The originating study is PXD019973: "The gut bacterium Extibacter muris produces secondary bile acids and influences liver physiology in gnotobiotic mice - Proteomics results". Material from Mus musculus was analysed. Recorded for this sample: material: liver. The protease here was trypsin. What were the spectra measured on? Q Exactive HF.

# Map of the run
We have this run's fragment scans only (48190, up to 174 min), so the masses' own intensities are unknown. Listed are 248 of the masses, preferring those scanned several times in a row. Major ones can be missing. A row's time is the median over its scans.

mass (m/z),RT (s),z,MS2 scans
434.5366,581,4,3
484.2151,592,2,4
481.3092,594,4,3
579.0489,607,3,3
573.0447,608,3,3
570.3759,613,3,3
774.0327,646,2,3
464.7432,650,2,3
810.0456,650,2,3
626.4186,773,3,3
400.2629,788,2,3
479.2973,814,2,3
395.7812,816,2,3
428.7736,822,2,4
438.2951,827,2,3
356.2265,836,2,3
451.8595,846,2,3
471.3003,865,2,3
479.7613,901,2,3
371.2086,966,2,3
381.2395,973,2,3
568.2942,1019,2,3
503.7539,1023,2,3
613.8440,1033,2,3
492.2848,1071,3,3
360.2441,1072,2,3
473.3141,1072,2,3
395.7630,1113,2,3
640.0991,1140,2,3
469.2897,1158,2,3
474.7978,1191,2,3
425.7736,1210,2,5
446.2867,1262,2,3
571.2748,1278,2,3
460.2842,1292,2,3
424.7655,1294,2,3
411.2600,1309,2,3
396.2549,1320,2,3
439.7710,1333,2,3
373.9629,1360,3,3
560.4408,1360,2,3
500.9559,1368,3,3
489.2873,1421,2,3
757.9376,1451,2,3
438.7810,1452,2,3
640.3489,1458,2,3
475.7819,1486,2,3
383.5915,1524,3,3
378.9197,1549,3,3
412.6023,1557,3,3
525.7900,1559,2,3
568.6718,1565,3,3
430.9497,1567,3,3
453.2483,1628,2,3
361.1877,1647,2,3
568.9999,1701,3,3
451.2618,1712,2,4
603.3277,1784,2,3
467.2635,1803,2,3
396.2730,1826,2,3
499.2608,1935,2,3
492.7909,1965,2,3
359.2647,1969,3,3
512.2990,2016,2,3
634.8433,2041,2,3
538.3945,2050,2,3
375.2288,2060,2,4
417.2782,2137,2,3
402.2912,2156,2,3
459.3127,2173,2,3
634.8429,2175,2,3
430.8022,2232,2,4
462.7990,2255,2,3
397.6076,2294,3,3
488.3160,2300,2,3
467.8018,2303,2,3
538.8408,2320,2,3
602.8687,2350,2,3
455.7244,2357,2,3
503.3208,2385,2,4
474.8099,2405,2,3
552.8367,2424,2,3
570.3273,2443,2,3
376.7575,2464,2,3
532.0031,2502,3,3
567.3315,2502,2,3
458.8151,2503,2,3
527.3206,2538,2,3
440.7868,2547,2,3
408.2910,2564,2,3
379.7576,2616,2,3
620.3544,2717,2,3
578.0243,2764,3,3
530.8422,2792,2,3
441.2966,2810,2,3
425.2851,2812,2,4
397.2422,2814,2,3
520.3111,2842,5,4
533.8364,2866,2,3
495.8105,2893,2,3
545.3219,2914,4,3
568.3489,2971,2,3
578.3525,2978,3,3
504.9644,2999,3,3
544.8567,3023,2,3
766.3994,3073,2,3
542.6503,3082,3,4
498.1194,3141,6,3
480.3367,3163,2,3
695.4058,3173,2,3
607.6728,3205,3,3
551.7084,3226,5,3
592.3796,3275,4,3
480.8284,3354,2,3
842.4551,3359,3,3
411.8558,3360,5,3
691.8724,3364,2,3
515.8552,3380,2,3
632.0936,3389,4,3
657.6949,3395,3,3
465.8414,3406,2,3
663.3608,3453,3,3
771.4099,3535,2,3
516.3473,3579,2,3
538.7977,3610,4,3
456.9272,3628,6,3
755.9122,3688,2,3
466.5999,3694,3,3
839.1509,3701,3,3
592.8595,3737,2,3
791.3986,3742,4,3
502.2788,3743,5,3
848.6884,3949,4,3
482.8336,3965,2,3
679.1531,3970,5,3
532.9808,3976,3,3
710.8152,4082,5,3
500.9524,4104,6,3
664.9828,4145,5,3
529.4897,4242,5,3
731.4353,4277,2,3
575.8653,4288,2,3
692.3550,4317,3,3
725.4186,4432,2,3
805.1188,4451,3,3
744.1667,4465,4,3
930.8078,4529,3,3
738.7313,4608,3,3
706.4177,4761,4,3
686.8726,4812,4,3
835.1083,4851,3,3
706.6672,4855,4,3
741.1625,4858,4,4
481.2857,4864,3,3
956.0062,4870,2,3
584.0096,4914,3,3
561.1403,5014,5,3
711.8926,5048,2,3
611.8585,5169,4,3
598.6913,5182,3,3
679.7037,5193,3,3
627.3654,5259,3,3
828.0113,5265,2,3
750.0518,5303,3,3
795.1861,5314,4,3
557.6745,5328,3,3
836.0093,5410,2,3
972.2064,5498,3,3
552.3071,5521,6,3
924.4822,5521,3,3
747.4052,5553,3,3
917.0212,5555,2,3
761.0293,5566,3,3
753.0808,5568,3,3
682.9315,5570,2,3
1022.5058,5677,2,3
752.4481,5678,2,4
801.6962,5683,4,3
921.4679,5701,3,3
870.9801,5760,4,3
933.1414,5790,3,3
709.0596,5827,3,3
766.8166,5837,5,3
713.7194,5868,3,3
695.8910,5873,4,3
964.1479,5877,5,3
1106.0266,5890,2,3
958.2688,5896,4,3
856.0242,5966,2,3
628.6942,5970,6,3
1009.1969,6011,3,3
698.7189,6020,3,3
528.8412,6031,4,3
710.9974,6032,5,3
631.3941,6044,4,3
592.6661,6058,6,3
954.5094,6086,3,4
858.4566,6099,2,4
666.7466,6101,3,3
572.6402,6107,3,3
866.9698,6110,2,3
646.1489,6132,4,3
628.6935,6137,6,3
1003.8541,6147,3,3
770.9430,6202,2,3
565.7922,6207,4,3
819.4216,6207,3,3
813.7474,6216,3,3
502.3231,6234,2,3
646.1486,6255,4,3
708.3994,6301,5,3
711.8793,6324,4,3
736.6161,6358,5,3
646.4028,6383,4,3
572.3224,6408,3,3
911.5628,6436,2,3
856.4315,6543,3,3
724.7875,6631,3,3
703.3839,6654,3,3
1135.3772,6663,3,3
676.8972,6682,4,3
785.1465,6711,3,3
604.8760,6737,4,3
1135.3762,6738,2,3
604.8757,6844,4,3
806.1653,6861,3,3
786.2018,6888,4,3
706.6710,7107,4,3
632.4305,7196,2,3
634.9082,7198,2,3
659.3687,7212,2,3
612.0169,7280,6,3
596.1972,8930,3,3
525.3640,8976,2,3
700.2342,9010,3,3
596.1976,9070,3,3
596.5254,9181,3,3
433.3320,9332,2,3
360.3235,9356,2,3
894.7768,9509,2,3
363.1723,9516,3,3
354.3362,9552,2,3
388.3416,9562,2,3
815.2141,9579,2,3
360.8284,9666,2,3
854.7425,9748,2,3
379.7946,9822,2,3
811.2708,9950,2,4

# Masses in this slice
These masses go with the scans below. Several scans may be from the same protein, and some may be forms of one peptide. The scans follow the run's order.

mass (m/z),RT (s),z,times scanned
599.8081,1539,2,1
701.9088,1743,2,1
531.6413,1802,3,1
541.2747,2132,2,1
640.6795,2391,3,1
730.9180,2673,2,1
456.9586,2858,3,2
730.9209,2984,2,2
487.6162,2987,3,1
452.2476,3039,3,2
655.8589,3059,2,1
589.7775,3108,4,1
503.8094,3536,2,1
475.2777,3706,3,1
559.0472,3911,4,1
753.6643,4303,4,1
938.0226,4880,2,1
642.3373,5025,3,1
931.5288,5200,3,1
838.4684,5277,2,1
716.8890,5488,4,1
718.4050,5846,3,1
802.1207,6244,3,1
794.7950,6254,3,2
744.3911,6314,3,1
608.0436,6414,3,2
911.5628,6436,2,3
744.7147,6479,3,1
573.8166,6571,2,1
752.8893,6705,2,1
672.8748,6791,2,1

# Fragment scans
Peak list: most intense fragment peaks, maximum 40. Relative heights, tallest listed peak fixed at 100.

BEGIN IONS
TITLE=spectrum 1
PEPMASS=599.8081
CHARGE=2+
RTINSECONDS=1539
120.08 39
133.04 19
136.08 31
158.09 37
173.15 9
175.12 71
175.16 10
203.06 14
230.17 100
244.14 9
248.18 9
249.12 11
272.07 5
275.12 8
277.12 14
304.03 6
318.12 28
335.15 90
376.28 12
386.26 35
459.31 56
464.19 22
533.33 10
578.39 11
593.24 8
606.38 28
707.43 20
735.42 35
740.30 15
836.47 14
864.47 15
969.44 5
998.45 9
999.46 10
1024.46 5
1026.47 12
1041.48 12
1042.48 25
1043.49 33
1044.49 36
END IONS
Candidates:
#1 TK(+229.16)FEEC(+57.02)R	98%
From: Ran-specific GTPase-activating protein (Ranbp1, P34022)
Annotated peaks:
- y1 +R, 175.12
- y2 +C(+57.02), 335.15
- y3 +E, 464.19
- y4 +E, 593.24
- y5 +F, 740.30
- b2 +TK(+229.16), 459.31
- b3 +F, 606.38
- b4 +E, 735.42
- b5 +E, 864.47
- y1-17, 158.09
- y2-17, 318.12
- a3, 578.39
- a4, 707.43
- a5, 836.47
- internal-FE-28, 249.12
- internal-FE, 277.12
- Imm-F, 120.08
- Imm-C(cam), 133.04
- whole tag, 230.17

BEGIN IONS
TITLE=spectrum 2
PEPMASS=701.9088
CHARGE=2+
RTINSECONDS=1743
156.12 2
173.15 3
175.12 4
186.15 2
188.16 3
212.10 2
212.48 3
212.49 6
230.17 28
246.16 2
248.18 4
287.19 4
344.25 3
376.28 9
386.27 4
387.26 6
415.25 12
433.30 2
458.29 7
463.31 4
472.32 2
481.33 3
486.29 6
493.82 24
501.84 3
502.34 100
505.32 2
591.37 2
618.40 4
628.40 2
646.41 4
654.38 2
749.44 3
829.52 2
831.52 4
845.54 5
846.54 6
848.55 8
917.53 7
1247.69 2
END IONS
Candidates:
#1 (+229.16)-GQAPAGTQSK(+229.16)	99%
From: Protein transport protein Sec16A (Sec16a, E9QAT4)
Annotated peaks:
- y1 +K(+229.16), 376.28
- y2 +S, 463.31
- y3 +Q, 591.37
- y5 +GT, 749.44
- y7 +PA, 917.53
- b1 +(+229.16)-G, 287.19
- b2 +Q, 415.25
- b3 +A, 486.29
- b5 +PA, 654.38
- a2, 387.26
- a3, 458.29
- whole tag, 230.17

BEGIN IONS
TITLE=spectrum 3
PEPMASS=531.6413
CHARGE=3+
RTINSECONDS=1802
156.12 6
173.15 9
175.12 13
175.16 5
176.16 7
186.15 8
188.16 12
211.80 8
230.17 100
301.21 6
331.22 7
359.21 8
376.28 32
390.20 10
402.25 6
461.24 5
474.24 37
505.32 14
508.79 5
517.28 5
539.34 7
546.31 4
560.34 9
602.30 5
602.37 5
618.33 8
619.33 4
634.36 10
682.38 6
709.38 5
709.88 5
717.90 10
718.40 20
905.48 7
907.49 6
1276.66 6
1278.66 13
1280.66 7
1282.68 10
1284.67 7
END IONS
Candidates:
#1 (+229.16)-EDQK(+229.16)EEK(+229.16)	99%
From: Stress-70 protein, mitochondrial (Hspa9, P38647) (or a close relative)
Annotated peaks:
- y1 +K(+229.16), 376.28
- y2 +E, 505.32
- y3 +E, 634.36
- y5^2 +QK(+229.16), 560.34
- b1 +(+229.16)-E, 359.21
- b2 +D, 474.24
- b3 +Q, 602.30
- a1, 331.22
- whole tag, 230.17

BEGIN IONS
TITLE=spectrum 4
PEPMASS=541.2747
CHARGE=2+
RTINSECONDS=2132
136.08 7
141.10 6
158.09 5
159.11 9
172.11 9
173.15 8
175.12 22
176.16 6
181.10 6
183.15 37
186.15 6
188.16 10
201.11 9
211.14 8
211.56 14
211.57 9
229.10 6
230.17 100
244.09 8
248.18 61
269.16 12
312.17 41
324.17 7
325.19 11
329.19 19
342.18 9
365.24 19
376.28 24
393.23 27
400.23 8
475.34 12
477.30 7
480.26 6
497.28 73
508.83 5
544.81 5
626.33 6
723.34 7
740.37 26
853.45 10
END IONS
Candidates:
#1 MPINEPAPGR	99%
From: 4-hydroxyphenylpyruvate dioxygenase (Hpd, P49429)
Annotated peaks:
- y1 +R, 175.12
- y3 +PG, 329.19
- y4 +A, 400.23
- y5 +P, 497.28
- y6 +E, 626.33
- y7 +N, 740.37
- y8 +I, 853.45
- b2 +MP, 229.10
- b3 +I, 342.18
- y1-17, 158.09
- y3-17, 312.17
- y5-17, 480.26
- y7-17, 723.34
- b3-18, 324.17
- a2, 201.11
- internal-PIN, 325.19

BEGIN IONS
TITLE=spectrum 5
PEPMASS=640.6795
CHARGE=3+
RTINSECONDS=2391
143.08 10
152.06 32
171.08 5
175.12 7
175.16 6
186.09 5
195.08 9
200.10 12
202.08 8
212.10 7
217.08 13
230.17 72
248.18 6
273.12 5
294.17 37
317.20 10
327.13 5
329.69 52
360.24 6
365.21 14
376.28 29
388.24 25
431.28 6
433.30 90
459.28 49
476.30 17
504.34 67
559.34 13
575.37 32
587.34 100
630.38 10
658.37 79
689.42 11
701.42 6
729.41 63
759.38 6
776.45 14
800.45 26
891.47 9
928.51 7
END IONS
Candidates:
#1 (+229.16)-SAAQAAAQTN(+0.98)SNAAGK(+229.16)	95%
From: SERPINE1 mRNA-binding protein 1 (Serbp1, Q9CY58)
Annotated peaks:
- y1 +K(+229.16), 376.28
- y2 +G, 433.30
- y3 +A, 504.34
- y4 +A, 575.37
- y5 +N, 689.42
- y6 +S, 776.45
- y7 +N(+0.98), 891.47
- b1 +(+229.16)-S, 317.20
- b2 +A, 388.24
- b3 +A, 459.28
- b4 +Q, 587.34
- b5 +A, 658.37
- b6 +A, 729.41
- b7 +A, 800.45
- b8 +Q, 928.51
- a2, 360.24
- a3, 431.28
- a4, 559.34
- a5, 630.38
- a6, 701.42
- internal-AA, 143.08
- internal-NA, 186.09
- internal-AQ, 200.10
- internal-SN, 202.08
- internal-TN(+0.98), 217.08
- internal-SNA, 273.12
- whole tag, 230.17

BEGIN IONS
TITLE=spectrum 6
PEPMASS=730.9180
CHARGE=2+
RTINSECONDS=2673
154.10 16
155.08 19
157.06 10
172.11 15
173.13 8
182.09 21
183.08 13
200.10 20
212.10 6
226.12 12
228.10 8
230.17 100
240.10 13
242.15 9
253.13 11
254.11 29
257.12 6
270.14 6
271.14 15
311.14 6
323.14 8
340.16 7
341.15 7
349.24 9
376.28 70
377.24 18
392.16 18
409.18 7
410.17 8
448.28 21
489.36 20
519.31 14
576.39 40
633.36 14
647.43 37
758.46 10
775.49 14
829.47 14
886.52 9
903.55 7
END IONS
Candidates:
#1 QAASSLQQASLK(+229.16)	99%
From: Stress-70 protein, mitochondrial (Hspa9, P38647)
Annotated peaks:
- y1 +K(+229.16), 376.28
- y2 +L, 489.36
- y3 +S, 576.39
- y4 +A, 647.43
- y5 +Q, 775.49
- y6 +Q, 903.55
- b2 +QA, 200.10
- b3 +A, 271.14
- y5-17, 758.46
- y6-17, 886.52
- b2-18, 182.09
- b2-17, 183.08
- b3-18, 253.13
- b3-17, 254.11
- b4-18, 340.16
- b4-17, 341.15
- a2, 172.11
- internal-LQ, 242.15
- internal-QQ, 257.12
- whole tag, 230.17

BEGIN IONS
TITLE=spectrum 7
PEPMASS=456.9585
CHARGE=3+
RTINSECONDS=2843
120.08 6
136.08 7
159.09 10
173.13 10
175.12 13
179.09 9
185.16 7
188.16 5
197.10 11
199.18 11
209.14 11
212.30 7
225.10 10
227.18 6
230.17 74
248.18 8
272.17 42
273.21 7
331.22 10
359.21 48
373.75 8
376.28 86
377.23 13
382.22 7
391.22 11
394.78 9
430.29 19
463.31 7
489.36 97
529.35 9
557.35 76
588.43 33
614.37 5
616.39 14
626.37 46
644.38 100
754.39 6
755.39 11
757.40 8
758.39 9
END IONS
Candidates:
#1 (+229.16)-EVVSHVIK(+229.16)	99%
From: 4-hydroxyphenylpyruvate dioxygenase (Hpd, P49429)
Annotated peaks:
- y1 +K(+229.16), 376.28
- y2 +I, 489.36
- y3 +V, 588.43
- b1 +(+229.16)-E, 359.21
- b3 +VV, 557.35
- b4 +S, 644.38
- b5^2 +H, 391.22
- b4-18, 626.37
- b5-18^2, 382.22
- a1, 331.22
- a2, 430.29
- a3, 529.35
- a4, 616.39
- internal-SH-28, 197.10
- internal-SH, 225.10
- whole tag, 230.17

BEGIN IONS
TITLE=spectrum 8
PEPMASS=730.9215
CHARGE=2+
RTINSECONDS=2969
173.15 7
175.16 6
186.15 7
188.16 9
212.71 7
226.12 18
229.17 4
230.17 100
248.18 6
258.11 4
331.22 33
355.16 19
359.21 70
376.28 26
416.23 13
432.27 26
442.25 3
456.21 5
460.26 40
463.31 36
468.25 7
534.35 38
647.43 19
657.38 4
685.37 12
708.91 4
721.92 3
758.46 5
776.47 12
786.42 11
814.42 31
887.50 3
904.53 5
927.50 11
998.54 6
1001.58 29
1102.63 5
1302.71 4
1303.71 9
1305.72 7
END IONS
Candidates:
#1 (+229.16)-ETPQEIASK(+229.16)	99%
From: Sorbitol dehydrogenase (Sord, Q64442)
Annotated peaks:
- y1 +K(+229.16), 376.28
- y2 +S, 463.31
- y3 +A, 534.35
- y4 +I, 647.43
- y5 +E, 776.47
- y6 +Q, 904.53
- y7 +P, 1001.58
- y8 +T, 1102.63
- b1 +(+229.16)-E, 359.21
- b2 +T, 460.26
- b4 +PQ, 685.37
- b5 +E, 814.42
- b6 +I, 927.50
- b7 +A, 998.54
- y5-18, 758.46
- y6-17, 887.50
- b2-18, 442.25
- a1, 331.22
- a2, 432.27
- a4, 657.38
- a5, 786.42
- precursor-18^2, 721.92
- internal-PQ, 226.12
- internal-QE, 258.11
- internal-PQE, 355.16
- internal-TPQE, 456.21
- internal-PQEI, 468.25
- whole tag, 230.17

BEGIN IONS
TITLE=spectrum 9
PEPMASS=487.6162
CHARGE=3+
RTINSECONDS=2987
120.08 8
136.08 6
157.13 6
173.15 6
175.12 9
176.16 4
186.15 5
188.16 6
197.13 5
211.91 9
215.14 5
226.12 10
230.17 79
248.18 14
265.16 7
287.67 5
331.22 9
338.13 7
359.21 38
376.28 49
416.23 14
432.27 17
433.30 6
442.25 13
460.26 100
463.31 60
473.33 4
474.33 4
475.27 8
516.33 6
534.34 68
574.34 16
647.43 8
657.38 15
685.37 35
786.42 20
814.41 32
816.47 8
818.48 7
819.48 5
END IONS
Same neutral mass as scan 8, in a different charge state and at about the same time. Recurring here: scan 8's b1, b2, b4, b5, y1, y2, y3 and y4.
Candidates:
#1 (+229.16)-ETPQEIASK(+229.16)	99%
From: Sorbitol dehydrogenase (Sord, Q64442)
Annotated peaks:
- y1 +K(+229.16), 376.28
- y2 +S, 463.31
- y3 +A, 534.34
- y4 +I, 647.43
- b1 +(+229.16)-E, 359.21
- b2 +T, 460.26
- b4 +PQ, 685.37
- b5 +E, 814.41
- y3-18, 516.33
- b2-18, 442.25
- a1, 331.22
- a2, 432.27
- a4, 657.38
- a5, 786.42
- internal-PQ, 226.12
- whole tag, 230.17

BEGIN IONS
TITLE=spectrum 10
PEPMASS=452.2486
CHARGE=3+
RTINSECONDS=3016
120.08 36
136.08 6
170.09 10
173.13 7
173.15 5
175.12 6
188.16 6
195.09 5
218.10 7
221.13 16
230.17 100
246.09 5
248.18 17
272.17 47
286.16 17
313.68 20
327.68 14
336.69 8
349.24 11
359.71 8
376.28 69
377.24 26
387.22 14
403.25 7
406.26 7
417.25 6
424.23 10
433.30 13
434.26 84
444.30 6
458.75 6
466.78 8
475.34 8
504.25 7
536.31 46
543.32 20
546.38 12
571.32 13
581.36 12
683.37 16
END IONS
Candidates:
#1 (+229.16)-FGHTFC(+57.02)K(+229.16)	99%
From: Transcriptional activator protein Pur-alpha (Pura, P42669)
Annotated peaks:
- y1 +K(+229.16), 376.28
- y2 +C(+57.02), 536.31
- y3 +F, 683.37
- b1 +(+229.16)-F, 377.24
- b2 +G, 434.26
- b3 +H, 571.32
- b3^2, 286.16
- b4^2 +T, 336.69
- b4-18^2, 327.68
- a1, 349.24
- a2, 406.26
- a3, 543.32
- internal-GH, 195.09
- Imm-F, 120.08
- whole tag, 230.17

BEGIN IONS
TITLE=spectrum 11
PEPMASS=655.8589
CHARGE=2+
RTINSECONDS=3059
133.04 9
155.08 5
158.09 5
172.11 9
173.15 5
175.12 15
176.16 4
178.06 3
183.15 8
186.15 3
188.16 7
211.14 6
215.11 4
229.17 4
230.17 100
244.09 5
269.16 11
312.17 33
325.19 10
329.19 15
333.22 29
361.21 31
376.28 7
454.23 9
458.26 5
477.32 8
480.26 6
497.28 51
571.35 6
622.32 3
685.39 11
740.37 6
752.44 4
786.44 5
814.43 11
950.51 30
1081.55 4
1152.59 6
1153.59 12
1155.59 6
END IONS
Against scan 4, the neutral mass is about 229.17 Da heavier. Recurring here: that scan's y1, y3, y5 and y7. Shifted by that mass: that scan's b2 to 458.26, b3 to 571.35.
Candidates:
#1 (+229.16)-MPINEPAPGR	99%
From: 4-hydroxyphenylpyruvate dioxygenase (Hpd, P49429)
Annotated peaks:
- y1 +R, 175.12
- y3 +PG, 329.19
- y5 +PA, 497.28
- y7 +NE, 740.37
- y9 +PI, 950.51
- b1 +(+229.16)-M, 361.21
- b2 +P, 458.26
- b3 +I, 571.35
- b4 +N, 685.39
- b5 +E, 814.43
- y1-17, 158.09
- y2-17, 215.11
- y3-17, 312.17
- y5-17, 480.26
- a1, 333.22
- a5, 786.44
- internal-PG, 155.08
- internal-PI-28, 183.15
- internal-PI, 211.14
- internal-NE, 244.09
- internal-PIN, 325.19
- internal-PINE, 454.23
- internal-PINEPA, 622.32
- whole tag, 230.17

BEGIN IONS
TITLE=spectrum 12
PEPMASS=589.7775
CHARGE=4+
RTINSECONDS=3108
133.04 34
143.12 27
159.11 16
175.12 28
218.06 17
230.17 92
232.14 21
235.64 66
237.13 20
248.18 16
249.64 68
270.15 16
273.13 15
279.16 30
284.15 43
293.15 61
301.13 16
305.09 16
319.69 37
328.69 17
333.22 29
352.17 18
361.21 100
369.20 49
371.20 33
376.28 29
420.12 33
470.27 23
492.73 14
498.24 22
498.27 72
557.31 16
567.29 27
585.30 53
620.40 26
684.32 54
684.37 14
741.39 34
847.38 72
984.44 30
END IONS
Candidates:
#1 (+229.16)-MHSVGIC(+57.02)GSDVHYWEHGR	99%
From: Sorbitol dehydrogenase (Sord, Q64442)
Annotated peaks:
- y1 +R, 175.12
- y2 +G, 232.14
- y3 +H, 369.20
- y4 +E, 498.24
- y5 +W, 684.32
- y6 +Y, 847.38
- y7 +H, 984.44
- y7^2, 492.73
- b1 +(+229.16)-M, 361.21
- b2 +H, 498.27
- b2^2, 249.64
- b3 +S, 585.30
- b3^2, 293.15
- b4 +V, 684.37
- b5 +G, 741.39
- b5^2, 371.20
- y3-17, 352.17
- b3-18, 567.29
- b3-18^2, 284.15
- a1, 333.22
- a2, 470.27
- a3, 557.31
- internal-C(+57.02)G, 218.06
- internal-VH, 237.13
- internal-HY-28, 273.13
- internal-HY, 301.13
- internal-C(+57.02)GS, 305.09
- internal-C(+57.02)GSD, 420.12
- Imm-C(cam), 133.04
- whole tag, 230.17

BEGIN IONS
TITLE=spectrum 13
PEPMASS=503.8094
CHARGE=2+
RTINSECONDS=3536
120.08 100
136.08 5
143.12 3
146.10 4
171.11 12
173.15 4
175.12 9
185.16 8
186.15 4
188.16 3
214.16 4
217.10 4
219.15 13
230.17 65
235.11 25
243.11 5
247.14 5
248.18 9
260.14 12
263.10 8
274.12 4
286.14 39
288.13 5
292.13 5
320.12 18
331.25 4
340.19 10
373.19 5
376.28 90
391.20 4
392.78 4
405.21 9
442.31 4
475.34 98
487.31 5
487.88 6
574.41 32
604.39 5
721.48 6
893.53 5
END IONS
Candidates:
#1 IGDFVVK(+229.16)	99%
From: Sorbitol dehydrogenase (Sord, Q64442)
Annotated peaks:
- y1 +K(+229.16), 376.28
- y2 +V, 475.34
- y3 +V, 574.41
- y4 +F, 721.48
- y6 +GD, 893.53
- b2 +IG, 171.11
- b3 +D, 286.14
- a2, 143.12
- internal-FV-28, 219.15
- internal-DF-28, 235.11
- internal-FV, 247.14
- internal-DF, 263.10
- internal-GDF, 320.12
- Imm-F, 120.08
- whole tag, 230.17

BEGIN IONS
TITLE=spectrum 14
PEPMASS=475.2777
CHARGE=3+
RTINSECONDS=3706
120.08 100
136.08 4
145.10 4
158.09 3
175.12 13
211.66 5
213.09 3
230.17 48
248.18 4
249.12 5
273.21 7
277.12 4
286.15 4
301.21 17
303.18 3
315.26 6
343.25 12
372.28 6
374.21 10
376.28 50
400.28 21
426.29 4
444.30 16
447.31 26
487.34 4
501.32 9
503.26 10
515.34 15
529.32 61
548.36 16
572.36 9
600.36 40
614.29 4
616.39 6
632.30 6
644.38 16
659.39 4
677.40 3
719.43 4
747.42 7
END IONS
Candidates:
#1 (+229.16)-AVEAFETAK(+229.16)	99%
From: Sorbitol dehydrogenase (Sord, Q64442)
Annotated peaks:
- y1 +K(+229.16), 376.28
- y2 +A, 447.31
- y3 +T, 548.36
- y4 +E, 677.40
- b1 +(+229.16)-A, 301.21
- b2 +V, 400.28
- b3 +E, 529.32
- b4 +A, 600.36
- b5 +F, 747.42
- y4-18, 659.39
- a1, 273.21
- a2, 372.28
- a3, 501.32
- a4, 572.36
- a5, 719.43
- internal-FE-28, 249.12
- internal-FE, 277.12
- Imm-F, 120.08
- whole tag, 230.17

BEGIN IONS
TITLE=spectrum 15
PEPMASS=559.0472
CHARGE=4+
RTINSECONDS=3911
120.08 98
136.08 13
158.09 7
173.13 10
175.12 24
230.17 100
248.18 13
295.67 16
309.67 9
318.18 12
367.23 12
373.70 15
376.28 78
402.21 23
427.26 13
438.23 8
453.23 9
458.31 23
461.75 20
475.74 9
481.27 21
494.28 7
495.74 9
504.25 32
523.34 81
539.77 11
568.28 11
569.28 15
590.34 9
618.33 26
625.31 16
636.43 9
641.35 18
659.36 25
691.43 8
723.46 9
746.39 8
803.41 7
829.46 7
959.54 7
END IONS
Candidates:
#1 (+229.16)-HNHQGFGAGNFNSLFK(+229.16)	99%
From: 4-hydroxyphenylpyruvate dioxygenase (Hpd, P49429)
Annotated peaks:
- y1 +K(+229.16), 376.28
- y2 +F, 523.34
- y3 +L, 636.43
- y4 +S, 723.46
- b1 +(+229.16)-H, 367.23
- b2 +N, 481.27
- b3 +H, 618.33
- b3^2, 309.67
- b4 +Q, 746.39
- b4^2, 373.70
- b5 +G, 803.41
- b5^2, 402.21
- b6^2 +F, 475.74
- b7^2 +G, 504.25
- b8^2 +A, 539.77
- b9^2 +G, 568.28
- b10^2 +N, 625.31
- b7-17^2, 495.74
- a3, 590.34
- Imm-F, 120.08
- whole tag, 230.17

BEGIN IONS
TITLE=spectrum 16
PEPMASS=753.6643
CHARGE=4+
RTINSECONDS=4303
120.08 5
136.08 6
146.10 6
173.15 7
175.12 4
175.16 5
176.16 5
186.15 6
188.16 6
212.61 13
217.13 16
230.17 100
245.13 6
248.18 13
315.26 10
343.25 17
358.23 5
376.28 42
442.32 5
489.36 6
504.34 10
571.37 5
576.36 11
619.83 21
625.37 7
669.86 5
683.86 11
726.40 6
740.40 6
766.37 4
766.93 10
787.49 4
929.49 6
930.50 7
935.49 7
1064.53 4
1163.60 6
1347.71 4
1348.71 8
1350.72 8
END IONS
Candidates:
#1 (+229.16)-MEEFK(+229.16)DQLPADEC(+57.02)NK(+229.16)LK(+229.16)	90%
From: Stress-70 protein, mitochondrial (Hspa9, P38647)
Annotated peaks:
- y1 +K(+229.16), 376.28
- y2 +L, 489.36
- y6^2, 625.37
- y9^2 +PAD, 766.93
- b4, 766.37
- b6^2 +K(+229.16)D, 619.83
- b7^2 +Q, 683.86
- b8^2 +L, 740.40
- Imm-F, 120.08
- whole tag, 230.17

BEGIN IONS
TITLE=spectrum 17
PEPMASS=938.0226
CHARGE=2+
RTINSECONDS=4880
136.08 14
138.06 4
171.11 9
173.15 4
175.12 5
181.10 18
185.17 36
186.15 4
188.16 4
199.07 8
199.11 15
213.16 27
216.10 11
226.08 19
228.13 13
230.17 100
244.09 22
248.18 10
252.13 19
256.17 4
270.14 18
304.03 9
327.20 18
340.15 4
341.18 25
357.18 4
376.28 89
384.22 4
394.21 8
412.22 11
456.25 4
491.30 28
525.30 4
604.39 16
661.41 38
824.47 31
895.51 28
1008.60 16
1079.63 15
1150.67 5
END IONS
Candidates:
#1 VINEPTAAALAYGLDK(+229.16)	99%
From: Stress-70 protein, mitochondrial (Hspa9, P38647)
Annotated peaks:
- y1 +K(+229.16), 376.28
- y2 +D, 491.30
- y3 +L, 604.39
- y4 +G, 661.41
- y5 +Y, 824.47
- y6 +A, 895.51
- y7 +L, 1008.60
- y8 +A, 1079.63
- y9 +A, 1150.67
- b2 +VI, 213.16
- b3 +N, 327.20
- b4 +E, 456.25
- a2, 185.17
- internal-GL, 171.11
- internal-PT-18, 181.10
- internal-PT, 199.11
- internal-NE-28, 216.10
- internal-NE-18, 226.08
- internal-IN, 228.13
- internal-NE, 244.09
- internal-PTA-18, 252.13
- internal-AAL, 256.17
- internal-PTA, 270.14
- internal-PTAA, 341.18
- internal-INE, 357.18
- internal-PTAAA, 412.22
- internal-PTAAAL, 525.30
- Imm-Y, 136.08
- whole tag, 230.17

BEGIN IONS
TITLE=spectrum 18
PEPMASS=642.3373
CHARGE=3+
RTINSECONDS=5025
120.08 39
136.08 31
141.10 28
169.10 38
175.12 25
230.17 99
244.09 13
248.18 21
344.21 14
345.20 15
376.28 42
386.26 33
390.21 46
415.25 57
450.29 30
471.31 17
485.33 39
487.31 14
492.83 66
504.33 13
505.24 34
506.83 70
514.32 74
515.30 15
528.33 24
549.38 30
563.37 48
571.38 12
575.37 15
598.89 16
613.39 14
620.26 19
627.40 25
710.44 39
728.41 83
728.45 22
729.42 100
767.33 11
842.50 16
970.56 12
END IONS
Candidates:
#1 (+229.16)-NAVITVPAYFN(+0.98)DSQR	99%
From: Stress-70 protein, mitochondrial (Hspa9, P38647) (or a close relative)
Annotated peaks:
- y1 +R, 175.12
- y3 +SQ, 390.21
- y4 +D, 505.24
- y5 +N(+0.98), 620.26
- y6 +F, 767.33
- b1 +(+229.16)-N, 344.21
- b2 +A, 415.25
- b3 +V, 514.32
- b4 +I, 627.40
- b5 +T, 728.45
- b5-18, 710.44
- Imm-F, 120.08
- Imm-Y, 136.08
- whole tag, 230.17

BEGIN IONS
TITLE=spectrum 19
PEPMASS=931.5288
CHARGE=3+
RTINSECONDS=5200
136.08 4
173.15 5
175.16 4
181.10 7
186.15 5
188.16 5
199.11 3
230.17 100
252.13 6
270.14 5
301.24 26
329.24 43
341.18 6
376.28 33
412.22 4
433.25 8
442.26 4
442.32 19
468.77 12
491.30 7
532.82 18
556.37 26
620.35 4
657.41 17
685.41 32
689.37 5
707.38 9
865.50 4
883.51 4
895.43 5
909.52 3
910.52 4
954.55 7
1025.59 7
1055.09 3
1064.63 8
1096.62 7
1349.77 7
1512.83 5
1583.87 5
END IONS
Candidates:
#1 (+229.16)-VINEPTAAALAYGLDK(+229.16)SEDK(+229.16)	99%
From: Stress-70 protein, mitochondrial (Hspa9, P38647)
Annotated peaks:
- y1 +K(+229.16), 376.28
- y2 +D, 491.30
- y3 +E, 620.35
- y4 +S, 707.38
- y5 +K(+229.16), 1064.63
- y5^2, 532.82
- y8 +GLD, 1349.77
- y9 +Y, 1512.83
- y10 +A, 1583.87
- b1 +(+229.16)-V, 329.24
- b2 +I, 442.32
- b3 +N, 556.37
- b4 +E, 685.41
- b6 +PT, 883.51
- b7 +A, 954.55
- b8 +A, 1025.59
- b9 +A, 1096.62
- y4-18, 689.37
- b6-18, 865.50
- a1, 301.24
- a4, 657.41
- internal-PT-18, 181.10
- internal-PT, 199.11
- internal-PTA-18, 252.13
- internal-PTA, 270.14
- internal-PTAA, 341.18
- internal-PTAAA, 412.22
- Imm-Y, 136.08
- whole tag, 230.17

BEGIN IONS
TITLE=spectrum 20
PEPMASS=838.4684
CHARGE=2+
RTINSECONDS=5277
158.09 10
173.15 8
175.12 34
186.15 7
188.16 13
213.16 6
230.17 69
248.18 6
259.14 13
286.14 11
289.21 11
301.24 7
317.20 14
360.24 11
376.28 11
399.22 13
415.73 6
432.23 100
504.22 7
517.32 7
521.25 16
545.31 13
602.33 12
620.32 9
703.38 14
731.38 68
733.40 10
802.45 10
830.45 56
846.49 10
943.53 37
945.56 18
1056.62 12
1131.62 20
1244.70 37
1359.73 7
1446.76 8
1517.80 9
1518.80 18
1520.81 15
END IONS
Candidates:
#1 (+229.16)-SDIGEVILVGGMTR	99%
From: Stress-70 protein, mitochondrial (Hspa9, P38647)
Annotated peaks:
- y1 +R, 175.12
- y5, 521.25
- y6 +V, 620.32
- y7 +L, 733.40
- y8 +I, 846.49
- y9 +V, 945.56
- y11 +GE, 1131.62
- y12 +I, 1244.70
- y13 +D, 1359.73
- b1 +(+229.16)-S, 317.20
- b2 +D, 432.23
- b3 +I, 545.31
- b4 +G, 602.33
- b5 +E, 731.38
- b6 +V, 830.45
- b7 +I, 943.53
- b8 +L, 1056.62
- y1-17, 158.09
- y2-17, 259.14
- y5-17, 504.22
- a1, 289.21
- a3, 517.32
- a5, 703.38
- a6, 802.45
- internal-VI, 213.16
- internal-DIG, 286.14
- internal-IGEV, 399.22
- whole tag, 230.17

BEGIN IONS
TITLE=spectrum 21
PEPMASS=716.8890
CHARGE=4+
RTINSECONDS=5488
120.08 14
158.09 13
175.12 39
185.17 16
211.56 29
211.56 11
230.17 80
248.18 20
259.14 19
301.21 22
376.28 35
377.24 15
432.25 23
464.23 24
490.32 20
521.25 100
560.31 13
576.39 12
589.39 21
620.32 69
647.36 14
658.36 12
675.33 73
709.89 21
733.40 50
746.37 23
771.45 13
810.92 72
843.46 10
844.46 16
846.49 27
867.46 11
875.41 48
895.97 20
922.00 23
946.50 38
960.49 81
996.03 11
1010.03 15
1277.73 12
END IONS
Relative to scan 20, this peptide measures about 1188.60 Da heavier. The peaks in common include that scan's y1, y5, y6, y7 and y8.
Candidates:
#1 (+229.16)-AMQDAEVSK(+229.16)SDIGEVILVGGMTR	99%
From: Stress-70 protein, mitochondrial (Hspa9, P38647)
Annotated peaks:
- y1 +R, 175.12
- y4 +GMT, 464.23
- y5 +G, 521.25
- y6 +V, 620.32
- y7 +L, 733.40
- y8 +I, 846.49
- b1 +(+229.16)-A, 301.21
- b2 +M, 432.25
- b3 +Q, 560.31
- b4 +D, 675.33
- b5 +A, 746.37
- b6 +E, 875.41
- b9^2 +VSK(+229.16), 709.89
- b11^2 +SD, 810.92
- b12^2 +I, 867.46
- b13^2 +G, 895.97
- b14^2 +E, 960.49
- b15^2 +V, 1010.03
- y1-17, 158.09
- y2-17, 259.14
- internal-SK(+229.16)SD, 647.36
- whole tag, 230.17

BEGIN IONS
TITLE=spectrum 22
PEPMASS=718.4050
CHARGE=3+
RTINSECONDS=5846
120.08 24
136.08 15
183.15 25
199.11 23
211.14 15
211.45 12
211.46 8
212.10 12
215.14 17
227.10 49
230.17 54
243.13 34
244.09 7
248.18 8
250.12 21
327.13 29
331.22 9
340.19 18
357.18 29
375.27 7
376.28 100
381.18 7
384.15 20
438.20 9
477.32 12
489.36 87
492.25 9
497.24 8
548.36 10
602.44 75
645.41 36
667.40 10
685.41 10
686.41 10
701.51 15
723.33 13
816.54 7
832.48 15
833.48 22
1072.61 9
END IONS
Candidates:
#1 LENYPIPELGPNDVLLK(+229.16)	90%
From: Sorbitol dehydrogenase (Sord, Q64442)
Annotated peaks:
- y1 +K(+229.16), 376.28
- y2 +L, 489.36
- y3 +L, 602.44
- y4 +V, 701.51
- y5 +D, 816.54
- b2 +LE, 243.13
- b3 +N, 357.18
- a2, 215.14
- internal-PI-28, 183.15
- internal-PE-28, 199.11
- internal-PI, 211.14
- internal-PN, 212.10
- internal-PE, 227.10
- internal-EN, 244.09
- internal-PND, 327.13
- internal-IPE, 340.19
- internal-GPND, 384.15
- Imm-Y, 136.08
- whole tag, 230.17

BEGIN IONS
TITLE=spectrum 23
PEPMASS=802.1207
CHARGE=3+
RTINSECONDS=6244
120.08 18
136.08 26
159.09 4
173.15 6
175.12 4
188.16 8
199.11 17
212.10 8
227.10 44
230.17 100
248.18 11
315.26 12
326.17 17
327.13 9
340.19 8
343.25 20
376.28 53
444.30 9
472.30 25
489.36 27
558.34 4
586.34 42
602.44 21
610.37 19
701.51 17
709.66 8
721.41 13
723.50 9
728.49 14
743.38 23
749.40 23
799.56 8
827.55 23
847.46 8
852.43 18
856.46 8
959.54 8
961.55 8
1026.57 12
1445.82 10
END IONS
Against scan 22, the neutral mass is about 251.15 Da heavier. Shared peaks include scan 22's y1, y2, y3 and y4.
Candidates:
#1 (+229.16)-LENYPIPELGPNDVLLK(+229.16) + a sodium ion in place of a proton (+21.982 Da) (site open)	90%
From: Sorbitol dehydrogenase (Sord, Q64442)
Annotated peaks:
- y1 +K(+229.16), 376.28
- y2 +L, 489.36
- y3 +L, 602.44
- y4 +V, 701.51
- y9^2, 610.37
- y11 +PE, 1445.82
- b1 +(+229.16)-L, 343.25
- b2 +E, 472.30
- b3 +N, 586.34
- b4 +Y, 749.40
- b6 +PI, 959.54
- a1, 315.26
- a2, 444.30
- a3, 558.34
- a4, 721.41
- internal-PE-28, 199.11
- internal-PN, 212.10
- internal-PE, 227.10
- internal-IPE, 340.19
- Imm-Y, 136.08
- whole tag, 230.17

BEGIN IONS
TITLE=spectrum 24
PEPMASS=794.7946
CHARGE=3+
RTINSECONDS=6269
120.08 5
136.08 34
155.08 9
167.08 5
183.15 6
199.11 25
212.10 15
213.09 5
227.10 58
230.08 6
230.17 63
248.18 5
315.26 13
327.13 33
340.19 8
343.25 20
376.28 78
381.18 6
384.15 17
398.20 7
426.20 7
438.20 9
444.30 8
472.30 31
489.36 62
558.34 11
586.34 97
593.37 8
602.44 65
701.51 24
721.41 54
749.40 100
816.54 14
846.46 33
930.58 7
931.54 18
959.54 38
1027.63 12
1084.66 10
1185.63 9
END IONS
Against scan 22, the neutral mass is about 229.17 Da heavier. The peaks in common include that scan's y1, y2, y3, y4 and y5. Shifted by that mass: that scan's b2 to 472.30, b3 to 586.34.
Candidates:
#1 (+229.16)-LENYPIPELGPNDVLLK(+229.16)	99%
From: Sorbitol dehydrogenase (Sord, Q64442)
Annotated peaks:
- y1 +K(+229.16), 376.28
- y2 +L, 489.36
- y3 +L, 602.44
- y4 +V, 701.51
- y5 +D, 816.54
- y6 +N, 930.58
- y7 +P, 1027.63
- y8 +G, 1084.66
- b1 +(+229.16)-L, 343.25
- b2 +E, 472.30
- b3 +N, 586.34
- b4 +Y, 749.40
- b5 +P, 846.46
- b6 +I, 959.54
- b8 +PE, 1185.63
- a1, 315.26
- a2, 444.30
- a3, 558.34
- a4, 721.41
- a6, 931.54
- internal-GP, 155.08
- internal-PE-28, 199.11
- internal-PN, 212.10
- internal-PE, 227.10
- internal-ND, 230.08
- internal-PND, 327.13
- internal-IPE, 340.19
- internal-GPND, 384.15
- internal-PNDV, 426.20
- Imm-Y, 136.08
- whole tag, 230.17

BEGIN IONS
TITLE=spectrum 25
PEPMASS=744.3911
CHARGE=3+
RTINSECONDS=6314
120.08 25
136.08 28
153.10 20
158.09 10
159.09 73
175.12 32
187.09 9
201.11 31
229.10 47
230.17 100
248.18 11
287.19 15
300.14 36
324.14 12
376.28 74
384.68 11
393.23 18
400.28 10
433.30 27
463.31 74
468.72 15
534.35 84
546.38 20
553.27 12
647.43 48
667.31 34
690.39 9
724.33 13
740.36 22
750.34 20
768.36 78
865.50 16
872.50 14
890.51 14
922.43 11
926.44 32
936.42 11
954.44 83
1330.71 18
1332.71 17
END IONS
Candidates:
#1 (+229.16)-YC(+57.02)NTWPMAISMLASK(+229.16)	90%
From: Sorbitol dehydrogenase (Sord, Q64442)
Annotated peaks:
- y1 +K(+229.16), 376.28
- y2 +S, 463.31
- y3 +A, 534.35
- y4 +L, 647.43
- y6 +SM, 865.50
- b1 +(+229.16)-Y, 393.23
- b2 +C(+57.02), 553.27
- b3 +N, 667.31
- b4 +T, 768.36
- b5 +W, 954.44
- b4-18, 750.34
- b5-18, 936.42
- a4, 740.36
- a5, 926.44
- internal-PM-28, 201.11
- internal-PM, 229.10
- internal-PMA, 300.14
- Imm-Y, 136.08
- Imm-W, 159.09
- whole tag, 230.17

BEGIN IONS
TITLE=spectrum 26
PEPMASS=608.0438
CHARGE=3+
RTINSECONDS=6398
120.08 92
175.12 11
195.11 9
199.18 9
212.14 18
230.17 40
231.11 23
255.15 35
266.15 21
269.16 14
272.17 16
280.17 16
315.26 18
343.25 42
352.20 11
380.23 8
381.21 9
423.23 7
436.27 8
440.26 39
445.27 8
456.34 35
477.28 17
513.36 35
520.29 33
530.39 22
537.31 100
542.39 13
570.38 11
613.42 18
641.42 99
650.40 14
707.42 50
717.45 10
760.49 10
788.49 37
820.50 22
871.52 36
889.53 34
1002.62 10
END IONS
Candidates:
#1 (+229.16)-LLGQFTLIGIPPAPR	99%
From: Stress-70 protein, mitochondrial (Hspa9, P38647)
Annotated peaks:
- y1 +R, 175.12
- y2 +P, 272.17
- y4 +PA, 440.26
- y5 +P, 537.31
- y5^2, 269.16
- y6 +I, 650.40
- y7 +G, 707.42
- y8 +I, 820.50
- b1 +(+229.16)-L, 343.25
- b2 +L, 456.34
- b3 +G, 513.36
- b4 +Q, 641.42
- b5 +F, 788.49
- b6 +T, 889.53
- b7 +L, 1002.62
- y2-17, 255.15
- y4-17, 423.23
- y5-17, 520.29
- b6-18, 871.52
- a1, 315.26
- a4, 613.42
- a5, 760.49
- internal-PP, 195.11
- internal-PPA, 266.15
- Imm-F, 120.08
- whole tag, 230.17

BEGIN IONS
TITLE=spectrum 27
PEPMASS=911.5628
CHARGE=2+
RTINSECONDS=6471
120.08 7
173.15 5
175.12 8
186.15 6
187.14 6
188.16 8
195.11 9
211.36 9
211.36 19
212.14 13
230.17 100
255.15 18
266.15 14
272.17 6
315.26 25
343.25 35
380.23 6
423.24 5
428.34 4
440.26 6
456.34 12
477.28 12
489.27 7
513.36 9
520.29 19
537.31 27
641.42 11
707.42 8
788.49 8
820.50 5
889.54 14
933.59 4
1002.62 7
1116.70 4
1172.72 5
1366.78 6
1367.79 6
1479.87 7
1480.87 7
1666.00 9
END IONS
The same neutral mass as scan 26, in a different charge state. Shared peaks include scan 26's b6, b7, y1, y2, y4, y5, y7 and y8.
Candidates:
#1 (+229.16)-LLGQFTLIGIPPAPR	99%
From: Stress-70 protein, mitochondrial (Hspa9, P38647)
Annotated peaks:
- y1 +R, 175.12
- y2 +P, 272.17
- y4 +PA, 440.26
- y5 +P, 537.31
- y7 +GI, 707.42
- y8 +I, 820.50
- y9 +L, 933.59
- y13, 1366.78
- y14 +L, 1479.87
- b1 +(+229.16)-L, 343.25
- b2 +L, 456.34
- b3 +G, 513.36
- b4 +Q, 641.42
- b5 +F, 788.49
- b6 +T, 889.54
- b7 +L, 1002.62
- b9 +IG, 1172.72
- y2-17, 255.15
- y4-17, 423.24
- y5-17, 520.29
- a1, 315.26
- a2, 428.34
- internal-PP, 195.11
- internal-PPA, 266.15
- Imm-F, 120.08
- whole tag, 230.17
- y13 isotope, 1367.79
- y14 isotope, 1480.87

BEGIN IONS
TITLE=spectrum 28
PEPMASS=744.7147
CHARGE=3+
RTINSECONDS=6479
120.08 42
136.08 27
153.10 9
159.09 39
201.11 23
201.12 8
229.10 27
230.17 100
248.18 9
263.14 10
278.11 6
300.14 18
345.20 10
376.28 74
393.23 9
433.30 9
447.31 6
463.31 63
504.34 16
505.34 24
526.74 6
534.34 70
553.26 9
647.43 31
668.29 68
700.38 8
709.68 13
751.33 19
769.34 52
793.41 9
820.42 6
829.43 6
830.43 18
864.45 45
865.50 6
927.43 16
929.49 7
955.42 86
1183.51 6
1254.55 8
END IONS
Compared with scan 25, the neutral mass is about 0.97 Da heavier. Shared peaks include that scan's b1, b2, y1, y2, y3, y4 and y6. Shifted by that mass: that scan's b3 to 668.29, b4 to 769.34, b5 to 955.42.
Candidates:
#1 (+229.16)-YC(+57.02)N(+0.98)TWPMAISMLASK(+229.16)	99%
From: Sorbitol dehydrogenase (Sord, Q64442)
Annotated peaks:
- y1 +K(+229.16), 376.28
- y2 +S, 463.31
- y3 +A, 534.34
- y4 +L, 647.43
- y6 +SM, 865.50
- b1 +(+229.16)-Y, 393.23
- b2 +C(+57.02), 553.26
- b3 +N(+0.98), 668.29
- b4 +T, 769.34
- b5 +W, 955.42
- b7 +PM, 1183.51
- b8 +A, 1254.55
- b4-18, 751.33
- a5, 927.43
- internal-PM-28, 201.11
- internal-IS, 201.12
- internal-PM, 229.10
- internal-PMA, 300.14
- Imm-Y, 136.08
- Imm-W, 159.09
- whole tag, 230.17

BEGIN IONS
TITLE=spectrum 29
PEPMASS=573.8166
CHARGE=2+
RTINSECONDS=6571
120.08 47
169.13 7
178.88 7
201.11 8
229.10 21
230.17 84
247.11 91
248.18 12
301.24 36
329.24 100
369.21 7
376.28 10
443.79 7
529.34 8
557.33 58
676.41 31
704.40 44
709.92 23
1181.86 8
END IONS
Candidates:
#1 (+229.16)-VPMFPVPM	98%
From: Protein transport protein Sec16A (Sec16a, E9QAT4)
Annotated peaks:
- y2 +PM, 247.11
- b1 +(+229.16)-V, 329.24
- b3 +PM, 557.33
- b4 +F, 704.40
- y2-18, 229.10
- a1, 301.24
- a3, 529.34
- a4, 676.41
- Imm-F, 120.08
- whole tag, 230.17

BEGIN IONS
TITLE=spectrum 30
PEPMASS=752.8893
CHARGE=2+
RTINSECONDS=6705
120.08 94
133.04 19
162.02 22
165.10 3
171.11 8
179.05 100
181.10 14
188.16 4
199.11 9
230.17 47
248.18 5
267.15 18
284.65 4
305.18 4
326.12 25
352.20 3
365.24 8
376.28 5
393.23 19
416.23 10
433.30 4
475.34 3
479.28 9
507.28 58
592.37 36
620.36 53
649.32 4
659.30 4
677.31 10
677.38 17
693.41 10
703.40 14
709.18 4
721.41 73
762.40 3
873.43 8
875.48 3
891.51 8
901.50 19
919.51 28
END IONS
Candidates:
#1 (+229.16)-YNLTPTIFFC(+57.02)	99%
From: Sorbitol dehydrogenase (Sord, Q64442)
Annotated peaks:
- y1 +C(+57.02), 179.05
- y2 +F, 326.12
- b1 +(+229.16)-Y, 393.23
- b2 +N, 507.28
- b3 +L, 620.36
- b4 +T, 721.41
- b6 +PT, 919.51
- b4-18, 703.40
- b6-18, 901.50
- a1, 365.24
- a2, 479.28
- a3, 592.37
- a4, 693.41
- a6, 891.51
- internal-TP-28, 171.11
- internal-TP-18, 181.10
- internal-TP, 199.11
- Imm-F, 120.08
- Imm-C(cam), 133.04
- whole tag, 230.17

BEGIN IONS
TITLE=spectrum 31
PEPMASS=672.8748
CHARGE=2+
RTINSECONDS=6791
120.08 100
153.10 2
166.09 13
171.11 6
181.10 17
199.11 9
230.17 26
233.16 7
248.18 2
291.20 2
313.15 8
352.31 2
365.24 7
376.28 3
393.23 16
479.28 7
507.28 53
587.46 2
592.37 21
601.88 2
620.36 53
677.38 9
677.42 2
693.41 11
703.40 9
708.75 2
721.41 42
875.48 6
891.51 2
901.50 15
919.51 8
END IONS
Compared with scan 30, the neutral mass is about 160.03 Da lighter. The peaks in common include that scan's b1, b2, b3, b4 and b6. Shifted by that mass: that scan's y2 to 166.09 (y1 here).
Candidates:
#1 (+229.16)-YNLTPTIFF	99%
From: Sorbitol dehydrogenase (Sord, Q64442)
Annotated peaks:
- y1 +F, 166.09
- y2 +F, 313.15
- b1 +(+229.16)-Y, 393.23
- b2 +N, 507.28
- b3 +L, 620.36
- b4 +T, 721.41
- b6 +PT, 919.51
- b4-18, 703.40
- b6-18, 901.50
- a1, 365.24
- a2, 479.28
- a3, 592.37
- a4, 693.41
- a6, 891.51
- internal-TP-28, 171.11
- internal-TP-18, 181.10
- internal-TP, 199.11
- Imm-F, 120.08
- whole tag, 230.17

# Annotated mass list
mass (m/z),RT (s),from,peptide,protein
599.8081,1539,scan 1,TK(+229.16)FEEC(+57.02)R,Ranbp1
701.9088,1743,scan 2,(+229.16)-GQAPAGTQSK(+229.16),Sec16a
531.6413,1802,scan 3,(+229.16)-EDQK(+229.16)EEK(+229.16),Hspa9 (or a close relative)
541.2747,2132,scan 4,MPINEPAPGR,Hpd
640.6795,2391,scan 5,(+229.16)-SAAQAAAQTN(+0.98)SNAAGK(+229.16),Serbp1
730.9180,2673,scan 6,QAASSLQQASLK(+229.16),Hspa9
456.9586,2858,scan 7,(+229.16)-EVVSHVIK(+229.16),Hpd
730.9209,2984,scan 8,(+229.16)-ETPQEIASK(+229.16),Sord
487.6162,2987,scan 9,(+229.16)-ETPQEIASK(+229.16),Sord
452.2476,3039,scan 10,(+229.16)-FGHTFC(+57.02)K(+229.16),Pura
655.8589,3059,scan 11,(+229.16)-MPINEPAPGR,Hpd
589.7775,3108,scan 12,(+229.16)-MHSVGIC(+57.02)GSDVHYWEHGR,Sord
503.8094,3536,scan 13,IGDFVVK(+229.16),Sord
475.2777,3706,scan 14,(+229.16)-AVEAFETAK(+229.16),Sord
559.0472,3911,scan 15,(+229.16)-HNHQGFGAGNFNSLFK(+229.16),Hpd
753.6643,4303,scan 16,(+229.16)-MEEFK(+229.16)DQLPADEC(+57.02)NK(+229.16)LK(+229.16),Hspa9
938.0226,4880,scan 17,VINEPTAAALAYGLDK(+229.16),Hspa9
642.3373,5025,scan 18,(+229.16)-NAVITVPAYFN(+0.98)DSQR,Hspa9 (or a close relative)
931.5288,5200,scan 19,(+229.16)-VINEPTAAALAYGLDK(+229.16)SEDK(+229.16),Hspa9
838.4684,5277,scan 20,(+229.16)-SDIGEVILVGGMTR,Hspa9
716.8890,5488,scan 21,(+229.16)-AMQDAEVSK(+229.16)SDIGEVILVGGMTR,Hspa9
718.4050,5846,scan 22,LENYPIPELGPNDVLLK(+229.16),Sord
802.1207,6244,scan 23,(+229.16)-LENYPIPELGPNDVLLK(+229.16) + a sodium ion in place of a proton (+21.982 Da) (site open),Sord
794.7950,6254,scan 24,(+229.16)-LENYPIPELGPNDVLLK(+229.16),Sord
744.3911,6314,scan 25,(+229.16)-YC(+57.02)NTWPMAISMLASK(+229.16),Sord
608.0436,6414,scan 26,(+229.16)-LLGQFTLIGIPPAPR,Hspa9
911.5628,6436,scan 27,(+229.16)-LLGQFTLIGIPPAPR,Hspa9
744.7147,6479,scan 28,(+229.16)-YC(+57.02)N(+0.98)TWPMAISMLASK(+229.16),Sord
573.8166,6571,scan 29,(+229.16)-VPMFPVPM,Sec16a
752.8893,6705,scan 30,(+229.16)-YNLTPTIFFC(+57.02),Sord
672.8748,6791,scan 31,(+229.16)-YNLTPTIFF,Sord

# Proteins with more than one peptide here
- Scans 2 and 29: 2 peptides of Protein transport protein Sec16A (Sec16a, E9QAT4). These scans cover residues 1980-1987 and 2267-2276 of its 2357 residues.
- Scans 3, 6, 16, 17, 18, 19, 20, 21, 26 and 27: 9 peptides of Stress-70 protein, mitochondrial (Hspa9, P38647). These scans cover residues 188-202, 219-238, 369-391, 499-513, 596-612, 635-646 and 672-678 of its 679 residues. 2 of the peptides could also come from a close relative.
- Scans 4, 7, 11 and 15: 3 peptides of 4-hydroxyphenylpyruvate dioxygenase (Hpd, P49429). These scans cover residues 56-63, 238-247 and 354-369 of its 393 residues.
- Scans 8, 9, 12, 13, 14, 22, 23, 24, 25, 28, 30 and 31: 8 peptides of Sorbitol dehydrogenase (Sord, Q64442). These scans cover residues 22-63, 111-120, 227-235, 300-314 and 331-339 of its 357 residues.